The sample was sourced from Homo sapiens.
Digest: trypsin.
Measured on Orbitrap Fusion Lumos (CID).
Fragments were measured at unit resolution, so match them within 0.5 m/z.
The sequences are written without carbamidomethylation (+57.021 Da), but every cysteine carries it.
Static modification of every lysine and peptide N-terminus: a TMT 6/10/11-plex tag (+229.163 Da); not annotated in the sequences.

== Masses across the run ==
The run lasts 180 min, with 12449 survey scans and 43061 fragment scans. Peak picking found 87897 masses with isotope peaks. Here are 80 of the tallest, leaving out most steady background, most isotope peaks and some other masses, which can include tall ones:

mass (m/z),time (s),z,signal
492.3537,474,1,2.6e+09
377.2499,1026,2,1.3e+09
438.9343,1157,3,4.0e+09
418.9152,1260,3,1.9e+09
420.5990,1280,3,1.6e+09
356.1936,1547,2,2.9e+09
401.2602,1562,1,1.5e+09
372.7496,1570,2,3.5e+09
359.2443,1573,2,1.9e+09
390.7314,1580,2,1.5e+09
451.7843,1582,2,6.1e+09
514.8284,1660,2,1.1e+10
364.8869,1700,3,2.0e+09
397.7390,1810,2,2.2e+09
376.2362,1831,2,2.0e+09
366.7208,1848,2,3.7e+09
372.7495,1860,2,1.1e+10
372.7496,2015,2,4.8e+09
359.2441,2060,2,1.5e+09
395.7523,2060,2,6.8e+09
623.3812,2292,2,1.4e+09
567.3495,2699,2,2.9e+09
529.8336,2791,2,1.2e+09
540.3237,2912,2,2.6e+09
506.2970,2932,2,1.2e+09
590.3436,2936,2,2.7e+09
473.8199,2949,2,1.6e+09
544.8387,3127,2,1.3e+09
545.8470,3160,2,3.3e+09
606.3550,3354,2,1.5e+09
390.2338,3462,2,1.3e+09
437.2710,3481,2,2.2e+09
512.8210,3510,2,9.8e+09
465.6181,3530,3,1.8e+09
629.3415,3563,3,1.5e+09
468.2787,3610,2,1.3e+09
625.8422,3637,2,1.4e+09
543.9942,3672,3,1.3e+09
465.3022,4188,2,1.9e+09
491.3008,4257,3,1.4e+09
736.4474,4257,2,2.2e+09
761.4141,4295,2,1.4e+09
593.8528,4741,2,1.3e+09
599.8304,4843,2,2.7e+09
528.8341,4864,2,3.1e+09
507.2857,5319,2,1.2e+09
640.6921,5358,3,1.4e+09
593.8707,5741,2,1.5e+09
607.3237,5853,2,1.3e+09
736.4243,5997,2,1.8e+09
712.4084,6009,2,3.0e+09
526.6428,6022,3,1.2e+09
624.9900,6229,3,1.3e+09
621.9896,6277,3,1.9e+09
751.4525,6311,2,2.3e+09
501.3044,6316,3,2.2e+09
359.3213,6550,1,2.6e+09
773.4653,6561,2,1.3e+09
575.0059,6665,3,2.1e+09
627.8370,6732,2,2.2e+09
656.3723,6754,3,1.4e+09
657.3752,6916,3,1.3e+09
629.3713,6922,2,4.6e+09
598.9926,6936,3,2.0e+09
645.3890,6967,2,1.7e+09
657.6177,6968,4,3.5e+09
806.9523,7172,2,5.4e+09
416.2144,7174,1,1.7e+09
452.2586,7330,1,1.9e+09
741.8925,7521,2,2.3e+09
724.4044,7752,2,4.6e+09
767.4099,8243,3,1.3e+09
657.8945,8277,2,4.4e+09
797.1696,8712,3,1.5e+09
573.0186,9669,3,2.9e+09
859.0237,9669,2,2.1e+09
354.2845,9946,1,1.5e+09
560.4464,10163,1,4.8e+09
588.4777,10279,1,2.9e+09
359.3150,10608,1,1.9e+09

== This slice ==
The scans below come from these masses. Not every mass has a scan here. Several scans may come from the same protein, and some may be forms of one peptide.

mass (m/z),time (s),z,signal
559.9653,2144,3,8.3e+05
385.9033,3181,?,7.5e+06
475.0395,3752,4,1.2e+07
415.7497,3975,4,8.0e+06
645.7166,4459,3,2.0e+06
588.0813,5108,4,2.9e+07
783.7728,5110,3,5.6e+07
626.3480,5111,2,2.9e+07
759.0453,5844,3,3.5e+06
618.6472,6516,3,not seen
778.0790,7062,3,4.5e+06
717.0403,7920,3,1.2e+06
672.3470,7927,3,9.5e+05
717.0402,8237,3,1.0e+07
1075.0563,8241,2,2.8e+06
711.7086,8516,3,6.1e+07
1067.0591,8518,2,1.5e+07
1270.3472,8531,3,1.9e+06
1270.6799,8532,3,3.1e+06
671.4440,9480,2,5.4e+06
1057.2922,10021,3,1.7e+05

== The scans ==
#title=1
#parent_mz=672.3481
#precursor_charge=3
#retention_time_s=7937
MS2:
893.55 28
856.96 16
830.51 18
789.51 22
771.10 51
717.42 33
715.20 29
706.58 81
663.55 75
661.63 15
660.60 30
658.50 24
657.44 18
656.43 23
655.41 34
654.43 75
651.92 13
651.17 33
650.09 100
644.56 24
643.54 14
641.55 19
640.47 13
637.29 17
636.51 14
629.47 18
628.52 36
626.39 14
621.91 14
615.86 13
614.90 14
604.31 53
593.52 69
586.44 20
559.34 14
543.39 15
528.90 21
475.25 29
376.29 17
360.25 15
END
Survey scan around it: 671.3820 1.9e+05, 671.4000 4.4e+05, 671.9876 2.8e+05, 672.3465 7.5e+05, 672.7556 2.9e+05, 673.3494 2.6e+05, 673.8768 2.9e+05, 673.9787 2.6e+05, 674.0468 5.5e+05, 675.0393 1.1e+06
Putative peptide: VYSNSIYELLEN[+0.9840]GQR, probability 0.85
Protein: Stimulator of interferon genes protein (STING1, Q86WV6)
Peak identities: 360.25 (y3) | 475.25 (y4) | 604.31 (y5) | 717.42 (y6) | 830.51 (y7) | 893.55 (b6) | 528.90 (b7(2+)) | 593.52 (b8(2+)) | 650.09 (b9(2+)) | 706.58 (b10(2+)) | 771.10 (b11(2+)) | 856.96 (b13(2+))

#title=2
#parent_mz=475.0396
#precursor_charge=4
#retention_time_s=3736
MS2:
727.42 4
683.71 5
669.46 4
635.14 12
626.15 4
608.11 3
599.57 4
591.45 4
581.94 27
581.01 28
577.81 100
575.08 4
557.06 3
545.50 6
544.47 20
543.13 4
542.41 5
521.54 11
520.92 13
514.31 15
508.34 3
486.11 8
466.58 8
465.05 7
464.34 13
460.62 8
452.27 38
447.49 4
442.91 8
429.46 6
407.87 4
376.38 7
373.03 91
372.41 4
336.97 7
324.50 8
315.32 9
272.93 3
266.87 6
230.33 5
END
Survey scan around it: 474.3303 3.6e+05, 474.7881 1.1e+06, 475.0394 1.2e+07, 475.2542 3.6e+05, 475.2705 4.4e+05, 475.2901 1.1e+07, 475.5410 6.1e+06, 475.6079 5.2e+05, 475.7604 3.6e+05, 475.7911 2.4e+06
Putative peptide: QRDDILINRPAK, probability 0.99
Protein: U3 small nucleolar RNA-associated protein 15 homolog (UTP15, Q8TED0)
Peak identities: 376.38 (y1) | 447.49 (y2) | 544.47 (y3) | 464.34 (y6(2+)) | 520.92 (y7(2+)) | 577.81 (y8(2+)) | 635.14 (y9(2+)) | 514.31 (b2) | 315.32 (b3(2+)) | 373.03 (b4(2+)) | 486.11 (b6(2+)) | 542.41 (b7(2+)) | 599.57 (b8(2+)) | 452.27 (b9(3+)) | 727.42 (b4-NH3) | 545.50 (y3 M+1)

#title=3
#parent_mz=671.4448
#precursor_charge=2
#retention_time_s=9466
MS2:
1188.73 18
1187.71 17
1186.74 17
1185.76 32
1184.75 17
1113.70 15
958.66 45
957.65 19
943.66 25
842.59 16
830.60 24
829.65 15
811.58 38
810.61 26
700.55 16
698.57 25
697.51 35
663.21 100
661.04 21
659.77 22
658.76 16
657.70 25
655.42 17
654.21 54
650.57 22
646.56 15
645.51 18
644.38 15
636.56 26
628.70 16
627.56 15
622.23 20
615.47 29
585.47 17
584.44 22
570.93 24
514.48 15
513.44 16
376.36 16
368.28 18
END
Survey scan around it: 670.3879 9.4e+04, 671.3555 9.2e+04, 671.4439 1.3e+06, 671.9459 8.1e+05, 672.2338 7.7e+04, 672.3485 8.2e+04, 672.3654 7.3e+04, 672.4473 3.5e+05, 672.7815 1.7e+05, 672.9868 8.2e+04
Putative peptide: GLLALLFPLR, probability 0.99
Protein: Myotubularin-related protein 5 (SBF1, O95248)
Peak identities: 645.51 (y5) | 829.65 (y7) | 513.44 (b3) | 584.44 (b4) | 697.51 (b5) | 810.61 (b6) | 957.65 (b7) | 368.28 (y3-NH3)

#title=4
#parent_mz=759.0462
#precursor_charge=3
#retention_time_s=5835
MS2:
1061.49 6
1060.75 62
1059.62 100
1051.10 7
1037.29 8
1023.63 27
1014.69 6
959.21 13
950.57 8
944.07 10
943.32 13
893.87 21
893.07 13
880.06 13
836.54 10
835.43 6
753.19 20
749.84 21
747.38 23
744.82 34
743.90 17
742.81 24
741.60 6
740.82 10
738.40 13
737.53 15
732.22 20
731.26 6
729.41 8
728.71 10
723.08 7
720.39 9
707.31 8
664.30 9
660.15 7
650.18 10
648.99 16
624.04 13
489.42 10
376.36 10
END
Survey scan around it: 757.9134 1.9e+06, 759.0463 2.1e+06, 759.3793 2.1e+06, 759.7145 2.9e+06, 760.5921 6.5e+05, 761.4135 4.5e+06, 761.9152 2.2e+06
Putative peptide: CTLCSQPGATIGCEIK with a sodium ion in place of a proton (+21.982 Da); the site is not settled, probability 0.40
Protein: PHD finger protein 6 (PHF6, Q8IWS0), if the peptide is right
Peak identities: 376.36 (y1) | 489.42 (y2) | 648.99 (y10(2+)) | 836.54 (y13(2+)) | 893.07 (y14(2+)) | 943.32 (y15(2+)) | 893.87 (b14(2+)) | 950.57 (b15(2+)) | 1059.62 (b7-NH3) | 729.41 (b12-H2O(2+)) | 753.19 (prec-H2O(3+)) | 1060.75 (b7-NH3 M+1)

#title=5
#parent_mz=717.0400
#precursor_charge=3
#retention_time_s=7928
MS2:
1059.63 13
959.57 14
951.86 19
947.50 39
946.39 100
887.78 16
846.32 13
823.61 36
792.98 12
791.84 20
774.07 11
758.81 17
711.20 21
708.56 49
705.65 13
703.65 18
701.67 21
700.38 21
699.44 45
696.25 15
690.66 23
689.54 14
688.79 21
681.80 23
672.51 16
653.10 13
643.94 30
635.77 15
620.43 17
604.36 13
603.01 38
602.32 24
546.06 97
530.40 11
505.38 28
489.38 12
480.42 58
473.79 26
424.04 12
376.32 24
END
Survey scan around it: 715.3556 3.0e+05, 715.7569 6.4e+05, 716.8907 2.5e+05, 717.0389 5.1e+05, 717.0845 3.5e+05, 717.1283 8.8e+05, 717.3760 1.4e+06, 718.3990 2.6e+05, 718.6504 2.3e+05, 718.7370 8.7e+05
Putative peptide: ELNM[+15.9949]IIMLPDETTDLR, probability 0.90
Protein: Serpin B6 (SERPINB6, P35237)
Peak identities: 946.39 (y8) | 473.79 (y8(2+)) | 1059.63 (y9) | 530.40 (y9(2+)) | 846.32 (b5) | 959.57 (b6) | 480.42 (b6(2+)) | 546.06 (b7(2+)) | 602.32 (b8(2+)) | 708.56 (b10(2+)) | 823.61 (b12(2+)) | 699.44 (b10-H2O(2+)) | 711.20 (prec-H2O(3+)) | 947.50 (y8 M+1)

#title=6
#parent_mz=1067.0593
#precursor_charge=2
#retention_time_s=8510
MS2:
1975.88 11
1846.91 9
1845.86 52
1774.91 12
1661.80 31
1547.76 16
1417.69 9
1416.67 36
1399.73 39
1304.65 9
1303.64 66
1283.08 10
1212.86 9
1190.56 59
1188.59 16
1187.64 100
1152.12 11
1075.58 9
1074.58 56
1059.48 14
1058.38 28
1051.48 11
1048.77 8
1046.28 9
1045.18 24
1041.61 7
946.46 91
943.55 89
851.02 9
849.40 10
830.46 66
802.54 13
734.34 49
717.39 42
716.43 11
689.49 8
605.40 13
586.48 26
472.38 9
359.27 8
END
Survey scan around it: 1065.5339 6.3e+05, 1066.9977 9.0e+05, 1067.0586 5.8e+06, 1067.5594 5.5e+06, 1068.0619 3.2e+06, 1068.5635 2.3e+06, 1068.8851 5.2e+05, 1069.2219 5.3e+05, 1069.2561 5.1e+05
Compared with scan 5, this peptide measures about 15.99 Da lighter. Recurring here: scan 5's y8 and y9. Shifted by that mass: that scan's b5 to 830.46, b6 to 943.55.
Putative peptide: ELNMIIMLPDETTDLR, probability 0.99
Protein: Serpin B6 (SERPINB6, P35237)
Peak identities: 605.40 (y5) | 734.34 (y6) | 849.40 (y7) | 946.46 (y8) | 1059.48 (y9) | 1190.56 (y10) | 1303.64 (y11) | 1416.67 (y12) | 1547.76 (y13) | 1661.80 (y14) | 1774.91 (y15) | 359.27 (b1) | 472.38 (b2) | 586.48 (b3) | 717.39 (b4) | 830.46 (b5) | 943.55 (b6) | 1074.58 (b7) | 1187.64 (b8) | 1399.73 (b10) | 1845.86 (b14) | 716.43 (y6-H2O) | 1041.61 (y9-H2O) | 689.49 (a4) | 802.54 (a5) | 1058.38 (prec-H2O(2+)) | 1075.58 (b7 M+1) | 1188.59 (b8 M+1) | 1304.65 (y11 M+1) | 1417.69 (y12 M+1) | 1846.91 (b14 M+1)

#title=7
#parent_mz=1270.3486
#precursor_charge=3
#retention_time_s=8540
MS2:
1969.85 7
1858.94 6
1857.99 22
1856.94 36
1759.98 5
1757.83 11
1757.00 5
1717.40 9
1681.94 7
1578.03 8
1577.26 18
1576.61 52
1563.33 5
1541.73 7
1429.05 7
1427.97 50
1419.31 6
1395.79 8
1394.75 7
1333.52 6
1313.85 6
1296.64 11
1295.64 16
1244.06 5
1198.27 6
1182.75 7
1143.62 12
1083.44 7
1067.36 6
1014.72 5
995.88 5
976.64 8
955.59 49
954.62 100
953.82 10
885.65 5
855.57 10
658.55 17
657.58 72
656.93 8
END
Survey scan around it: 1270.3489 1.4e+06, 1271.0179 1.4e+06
Putative peptide: IQDVGLVPMGGVM[+15.9949]SGAVPAAAAQEAVEEDIPIAK isolated at M+1, probability 0.75; IQDVGLVPM[+15.9949]GGVMSGAVPAAAAQEAVEEDIPIAK isolated at M+1, probability 0.15
Protein: Large ribosomal subunit protein bL12m (MRPL12, P52815)
Peak identities under the best match: 657.58 (y4) | 885.65 (y6) | 1014.72 (y7) | 1143.62 (y8) | 976.64 (y17(2+)) | 1427.97 (y27(2+)) | 855.57 (b6) | 954.62 (b7) | 1182.75 (b9) | 1395.79 (b12) | 1757.83 (b16) | 1856.94 (b17) | 1333.52 (b26(2+)) | 1576.61 (b30(2+)) | 1295.64 (y10-H2O) | 1198.27 (y22-H2O(2+)) | 658.55 (y4 M+1) | 955.59 (b7 M+1) | 1857.99 (b17 M+1)

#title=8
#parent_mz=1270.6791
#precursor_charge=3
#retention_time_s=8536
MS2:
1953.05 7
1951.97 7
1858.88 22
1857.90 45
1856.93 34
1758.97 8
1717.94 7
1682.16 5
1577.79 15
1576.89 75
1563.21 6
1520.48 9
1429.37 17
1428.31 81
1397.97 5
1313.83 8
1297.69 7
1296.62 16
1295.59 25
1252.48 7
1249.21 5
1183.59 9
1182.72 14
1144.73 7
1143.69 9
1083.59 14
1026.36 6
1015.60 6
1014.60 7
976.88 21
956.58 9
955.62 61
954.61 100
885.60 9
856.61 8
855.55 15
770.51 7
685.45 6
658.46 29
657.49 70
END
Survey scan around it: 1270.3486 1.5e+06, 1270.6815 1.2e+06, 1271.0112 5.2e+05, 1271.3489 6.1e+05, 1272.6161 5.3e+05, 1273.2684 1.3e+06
Putative peptide: IQDVGLVPMGGVM[+15.9949]SGAVPAAAAQ[+0.9840]EAVEEDIPIAK isolated at M+1, probability 0.65; IQDVGLVPMGGVM[+15.9949]SGAVPAAAAQEAVEEDIPIAK isolated at M+2, probability 0.20
Protein: Large ribosomal subunit protein bL12m (MRPL12, P52815)
Peak identities under the best match: 657.49 (y4) | 770.51 (y5) | 885.60 (y6) | 1014.60 (y7) | 1143.69 (y8) | 1313.83 (y10) | 976.88 (y17(2+)) | 1428.31 (y27(2+)) | 1563.21 (y30(2+)) | 685.45 (b4) | 855.55 (b6) | 954.61 (b7) | 1182.72 (b9) | 1856.93 (b17) | 1520.48 (b29(2+)) | 1576.89 (b30(2+)) | 1682.16 (b32(2+)) | 658.46 (y4 M+1) | 856.61 (b6 M+1) | 955.62 (b7 M+1) | 1015.60 (y7 M+1) | 1144.73 (y8 M+1) | 1183.59 (b9 M+1) | 1857.90 (b17 M+1)

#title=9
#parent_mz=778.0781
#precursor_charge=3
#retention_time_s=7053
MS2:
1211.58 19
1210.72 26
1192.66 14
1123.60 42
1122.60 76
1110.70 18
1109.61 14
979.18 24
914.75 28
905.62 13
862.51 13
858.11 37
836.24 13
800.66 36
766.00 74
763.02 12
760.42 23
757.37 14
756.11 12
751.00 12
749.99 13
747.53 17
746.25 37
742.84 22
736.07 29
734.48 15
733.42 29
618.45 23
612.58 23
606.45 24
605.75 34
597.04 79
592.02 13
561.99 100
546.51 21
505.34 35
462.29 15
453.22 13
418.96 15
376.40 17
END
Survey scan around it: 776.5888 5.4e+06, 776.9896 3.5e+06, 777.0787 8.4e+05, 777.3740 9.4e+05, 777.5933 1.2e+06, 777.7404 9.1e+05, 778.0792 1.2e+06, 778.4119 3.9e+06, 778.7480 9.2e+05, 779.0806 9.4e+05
Putative peptide: LQHDLSWTPYEDIEK, probability 0.99
Protein: Uncharacterized protein C1orf50 (C1orf50, Q9BV19)
Peak identities: 376.40 (y1) | 505.34 (y2) | 618.45 (y3) | 733.42 (y4) | 862.51 (y5) | 1122.60 (y7) | 561.99 (y7(2+)) | 612.58 (y8(2+)) | 418.96 (b5(2+)) | 462.29 (b6(2+)) | 1109.61 (b7) | 1210.72 (b8) | 605.75 (b8(2+)) | 736.07 (b10(2+)) | 800.66 (b11(2+)) | 858.11 (b12(2+)) | 914.75 (b13(2+)) | 979.18 (b14(2+)) | 546.51 (b7-H2O(2+)) | 1192.66 (b8-H2O) | 597.04 (b8-H2O(2+)) | 905.62 (b13-H2O(2+) or b6-H2O) | 734.48 (y4 M+1) | 1123.60 (y7 M+1) | 1211.58 (b8 M+1)

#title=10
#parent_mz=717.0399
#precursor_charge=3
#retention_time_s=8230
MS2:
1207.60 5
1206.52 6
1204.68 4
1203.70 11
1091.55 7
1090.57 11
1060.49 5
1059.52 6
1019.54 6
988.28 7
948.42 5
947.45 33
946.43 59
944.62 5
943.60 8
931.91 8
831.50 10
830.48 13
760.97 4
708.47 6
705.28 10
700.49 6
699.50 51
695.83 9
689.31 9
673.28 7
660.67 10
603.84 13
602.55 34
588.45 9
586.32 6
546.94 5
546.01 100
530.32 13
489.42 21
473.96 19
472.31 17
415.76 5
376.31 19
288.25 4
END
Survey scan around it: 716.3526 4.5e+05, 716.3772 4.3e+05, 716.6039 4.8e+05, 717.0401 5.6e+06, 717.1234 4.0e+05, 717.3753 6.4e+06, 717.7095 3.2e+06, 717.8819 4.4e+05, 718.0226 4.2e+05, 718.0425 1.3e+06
Same precursor as scan 5, but 5 min later. A modification may sit on another residue here, which would move the fragments between the two sites. Recurring here: that scan's b7(2+), b8(2+), y8, y8(2+), y9 and y9(2+).
Putative peptide: ELNMIIM[+15.9949]LPDETTDLR, probability 0.90
Protein: Serpin B6 (SERPINB6, P35237)
Peak identities: 288.25 (y2) | 946.43 (y8) | 473.96 (y8(2+)) | 1059.52 (y9) | 530.32 (y9(2+)) | 1206.52 (y10) | 603.84 (y10(2+)) | 660.67 (y11(2+)) | 472.31 (b2) | 586.32 (b3) | 830.48 (b5) | 415.76 (b5(2+)) | 943.60 (b6) | 1090.57 (b7) | 546.01 (b7(2+)) | 1203.70 (b8) | 602.55 (b8(2+)) | 931.91 (b14(2+)) | 988.28 (b15(2+)) | 699.50 (b10-H2O(2+)) | 689.31 (a4) | 944.62 (b6 M+1) | 947.45 (y8 M+1) | 1060.49 (y9 M+1) | 1091.55 (b7 M+1) | 1204.68 (b8 M+1) | 1207.60 (y10 M+1)

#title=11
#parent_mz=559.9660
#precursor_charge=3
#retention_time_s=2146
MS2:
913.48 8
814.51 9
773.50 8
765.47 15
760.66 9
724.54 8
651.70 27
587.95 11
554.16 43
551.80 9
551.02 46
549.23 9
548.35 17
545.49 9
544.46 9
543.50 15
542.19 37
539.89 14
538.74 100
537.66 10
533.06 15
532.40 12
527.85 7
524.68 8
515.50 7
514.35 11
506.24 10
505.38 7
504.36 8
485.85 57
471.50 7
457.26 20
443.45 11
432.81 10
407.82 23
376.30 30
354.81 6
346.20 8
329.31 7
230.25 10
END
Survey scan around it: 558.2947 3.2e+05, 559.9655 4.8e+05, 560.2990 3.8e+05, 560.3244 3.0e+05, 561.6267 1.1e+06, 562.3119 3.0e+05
Putative peptide: no peptide assigned

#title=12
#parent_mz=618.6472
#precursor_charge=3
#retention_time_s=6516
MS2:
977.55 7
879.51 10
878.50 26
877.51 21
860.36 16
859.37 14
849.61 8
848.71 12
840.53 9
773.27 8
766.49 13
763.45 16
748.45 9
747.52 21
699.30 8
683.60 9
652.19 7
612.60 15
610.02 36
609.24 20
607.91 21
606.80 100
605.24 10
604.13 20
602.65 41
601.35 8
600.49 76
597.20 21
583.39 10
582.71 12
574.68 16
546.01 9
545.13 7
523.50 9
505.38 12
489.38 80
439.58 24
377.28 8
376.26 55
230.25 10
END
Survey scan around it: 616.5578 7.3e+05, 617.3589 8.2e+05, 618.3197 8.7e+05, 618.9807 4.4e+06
Putative peptide: QFIEMVNGTDSEVR, probability 0.99
Protein: Ran-binding protein 9 (RANBP9, Q96S59)
Peak identities: 763.45 (y7) | 877.51 (y8) | 439.58 (y8(2+)) | 505.38 (b2) | 747.52 (b4) | 878.50 (b5) | 977.55 (b6) | 840.53 (b13(2+)) | 610.02 (y11-H2O(2+)) | 600.49 (b3-H2O) | 748.45 (b4 M+1) | 879.51 (b5 M+1)

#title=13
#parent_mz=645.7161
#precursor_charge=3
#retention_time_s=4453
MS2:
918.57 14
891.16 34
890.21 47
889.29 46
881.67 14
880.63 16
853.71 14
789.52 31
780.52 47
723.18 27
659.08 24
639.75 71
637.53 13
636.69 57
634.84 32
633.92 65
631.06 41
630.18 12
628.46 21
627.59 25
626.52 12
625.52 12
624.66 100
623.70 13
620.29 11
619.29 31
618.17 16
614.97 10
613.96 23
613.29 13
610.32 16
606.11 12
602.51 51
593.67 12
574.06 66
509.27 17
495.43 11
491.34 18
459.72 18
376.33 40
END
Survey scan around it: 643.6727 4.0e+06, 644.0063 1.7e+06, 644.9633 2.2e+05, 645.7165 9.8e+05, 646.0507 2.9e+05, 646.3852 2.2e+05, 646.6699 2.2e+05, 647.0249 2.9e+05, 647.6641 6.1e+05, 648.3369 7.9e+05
Putative peptide: TKETVEGLQDK, probability 0.99
Protein: CAP-Gly domain-containing linker protein 2 (CLIP2, Q9UDT6)
Peak identities: 376.33 (y1) | 491.34 (y2) | 619.29 (y3) | 624.66 (y9(2+)) | 574.06 (b6(2+)) | 602.51 (b7(2+)) | 659.08 (b8(2+)) | 723.18 (b9(2+)) | 780.52 (b10(2+)) | 459.72 (y6(2+) or b4(2+)) | 509.27 (y7(2+) or b5(2+)) | 789.52 (y5 or a3) | 918.57 (y6 or b4) | 639.75 (prec-H2O(3+)) | 620.29 (y3 M+1)

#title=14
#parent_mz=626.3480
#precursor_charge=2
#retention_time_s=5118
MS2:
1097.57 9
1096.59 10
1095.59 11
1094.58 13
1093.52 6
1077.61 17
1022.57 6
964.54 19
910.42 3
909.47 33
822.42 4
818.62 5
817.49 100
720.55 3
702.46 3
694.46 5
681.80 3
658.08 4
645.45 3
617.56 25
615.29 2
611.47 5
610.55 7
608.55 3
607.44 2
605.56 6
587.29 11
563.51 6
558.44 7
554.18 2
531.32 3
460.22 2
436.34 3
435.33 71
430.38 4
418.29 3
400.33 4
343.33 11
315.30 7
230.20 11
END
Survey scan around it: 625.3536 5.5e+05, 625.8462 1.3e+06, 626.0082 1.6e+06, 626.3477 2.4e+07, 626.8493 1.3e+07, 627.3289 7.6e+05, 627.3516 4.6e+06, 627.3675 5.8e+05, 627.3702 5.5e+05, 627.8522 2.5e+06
Putative peptide: ISQSGDFLR, probability 0.99
Protein: Peptidyl-prolyl cis-trans isomerase FKBP9 (FKBP9, O95302)
Peak identities: 435.33 (y3) | 607.44 (y5) | 694.46 (y6) | 822.42 (y7) | 909.47 (y8) | 343.33 (b1) | 430.38 (b2) | 558.44 (b3) | 645.45 (b4) | 702.46 (b5) | 817.49 (b6) | 964.54 (b7) | 1077.61 (b8) | 418.29 (y3-NH3) | 315.30 (a1) | 617.56 (prec-H2O(2+)) | 436.34 (y3 M+1) | 818.62 (b6 M+1) | 910.42 (y8 M+1)

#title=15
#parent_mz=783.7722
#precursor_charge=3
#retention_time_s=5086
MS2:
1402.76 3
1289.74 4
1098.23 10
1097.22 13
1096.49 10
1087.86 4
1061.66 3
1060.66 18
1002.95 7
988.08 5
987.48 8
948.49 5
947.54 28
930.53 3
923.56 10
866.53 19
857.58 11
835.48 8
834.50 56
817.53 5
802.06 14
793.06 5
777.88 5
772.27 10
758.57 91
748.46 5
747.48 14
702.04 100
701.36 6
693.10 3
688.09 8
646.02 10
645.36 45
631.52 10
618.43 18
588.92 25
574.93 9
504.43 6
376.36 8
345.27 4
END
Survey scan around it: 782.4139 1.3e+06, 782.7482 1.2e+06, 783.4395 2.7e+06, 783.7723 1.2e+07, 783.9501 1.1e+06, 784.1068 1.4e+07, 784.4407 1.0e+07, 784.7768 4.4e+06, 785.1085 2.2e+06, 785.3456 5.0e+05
Putative peptide: DKECGQLLISENQK, probability 0.99
Protein: PHD finger protein 6 (PHF6, Q8IWS0)
Peak identities: 376.36 (y1) | 504.43 (y2) | 618.43 (y3) | 747.48 (y4) | 834.50 (y5) | 947.54 (y6) | 1060.66 (y7) | 1002.95 (y13(2+)) | 345.27 (b1) | 588.92 (b6(2+)) | 1289.74 (b7) | 645.36 (b7(2+)) | 1402.76 (b8) | 702.04 (b8(2+)) | 758.57 (b9(2+)) | 802.06 (b10(2+)) | 866.53 (b11(2+)) | 923.56 (b12(2+)) | 987.48 (b13(2+)) | 817.53 (y5-NH3) | 930.53 (y6-NH3) | 693.10 (b8-H2O(2+)) | 793.06 (b10-H2O(2+)) | 857.58 (b11-H2O(2+)) | 777.88 (prec-H2O(3+)) | 748.46 (y4 M+1) | 835.48 (y5 M+1) | 948.49 (y6 M+1) | 1061.66 (y7 M+1)

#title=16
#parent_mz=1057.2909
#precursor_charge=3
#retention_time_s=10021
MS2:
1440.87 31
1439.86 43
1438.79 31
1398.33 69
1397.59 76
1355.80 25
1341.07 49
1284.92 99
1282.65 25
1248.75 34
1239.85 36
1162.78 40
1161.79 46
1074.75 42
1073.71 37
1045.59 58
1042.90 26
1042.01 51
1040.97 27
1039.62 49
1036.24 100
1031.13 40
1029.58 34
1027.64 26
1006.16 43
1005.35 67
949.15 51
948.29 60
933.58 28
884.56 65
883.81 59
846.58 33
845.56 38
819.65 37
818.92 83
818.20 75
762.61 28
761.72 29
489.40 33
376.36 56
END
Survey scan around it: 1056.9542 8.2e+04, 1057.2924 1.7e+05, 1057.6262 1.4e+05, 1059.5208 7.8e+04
Putative peptide: IQQLVQDIASLTLLEISDLNELLK isolated at M+2, probability 0.45; IQQLVQDIASLTLLEISDLN[+0.9840]ELLK isolated at M+1, probability 0.25; IQQLVQ[+0.9840]DIASLTLLEISDLNELLK isolated at M+1, probability 0.05; IQ[+0.9840]QLVQDIASLTLLEISDLNELLK isolated at M+1, probability 0.05
Protein: Large ribosomal subunit protein bL12m (MRPL12, P52815)
Peak identities under the best match: 376.36 (y1) | 489.40 (y2) | 845.56 (y5) | 1073.71 (y7) | 1438.79 (b11) | 883.81 (b14(2+)) | 948.29 (b15(2+)) | 761.72 (b12-H2O(2+)) | 818.20 (b13-H2O(2+))

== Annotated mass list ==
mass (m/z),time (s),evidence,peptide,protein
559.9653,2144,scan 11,unknown,-
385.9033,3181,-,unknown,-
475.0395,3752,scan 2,QRDDILINRPAK,UTP15
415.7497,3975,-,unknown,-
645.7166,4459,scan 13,TKETVEGLQDK,CLIP2
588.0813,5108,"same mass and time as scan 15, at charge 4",DKECGQLLISENQK,PHF6
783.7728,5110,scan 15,DKECGQLLISENQK,PHF6
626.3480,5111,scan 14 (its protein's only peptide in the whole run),ISQSGDFLR,FKBP9 (rests on one peptide)
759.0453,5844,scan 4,CTLCSQPGATIGCEIK + a sodium ion in place of a proton (+21.982 Da) (site open) (only a guess),"PHF6, if the peptide is right"
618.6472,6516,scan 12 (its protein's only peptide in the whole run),QFIEMVNGTDSEVR,RANBP9 (rests on one peptide)
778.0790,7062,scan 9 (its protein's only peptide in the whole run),LQHDLSWTPYEDIEK,C1orf50 (rests on one peptide)
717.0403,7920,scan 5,ELNM[+15.9949]IIMLPDETTDLR,SERPINB6
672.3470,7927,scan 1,VYSNSIYELLEN[+0.9840]GQR,STING1
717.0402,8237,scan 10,ELNMIIM[+15.9949]LPDETTDLR,SERPINB6
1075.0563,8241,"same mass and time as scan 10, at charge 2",ELNMIIM[+15.9949]LPDETTDLR,SERPINB6
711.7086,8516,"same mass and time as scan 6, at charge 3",ELNMIIMLPDETTDLR,SERPINB6
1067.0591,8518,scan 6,ELNMIIMLPDETTDLR,SERPINB6
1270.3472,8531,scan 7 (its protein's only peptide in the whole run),IQDVGLVPMGGVM[+15.9949]SGAVPAAAAQEAVEEDIPIAK isolated at M+1 (site uncertain),MRPL12 (rests on one peptide)
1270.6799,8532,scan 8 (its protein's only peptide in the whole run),IQDVGLVPMGGVM[+15.9949]SGAVPAAAAQ[+0.9840]EAVEEDIPIAK isolated at M+1 (uncertain),MRPL12 (rests on one peptide)
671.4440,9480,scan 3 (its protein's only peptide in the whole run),GLLALLFPLR,SBF1 (rests on one peptide)
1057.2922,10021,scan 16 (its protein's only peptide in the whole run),IQQLVQDIASLTLLEISDLNELLK isolated at M+2 (uncertain),MRPL12 (rests on one peptide)

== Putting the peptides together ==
- Scans 7, 8 and 16: 2 peptides of Large ribosomal subunit protein bL12m (MRPL12, P52815). These scans cover residues 64-87 and 92-125 of its 198 residues.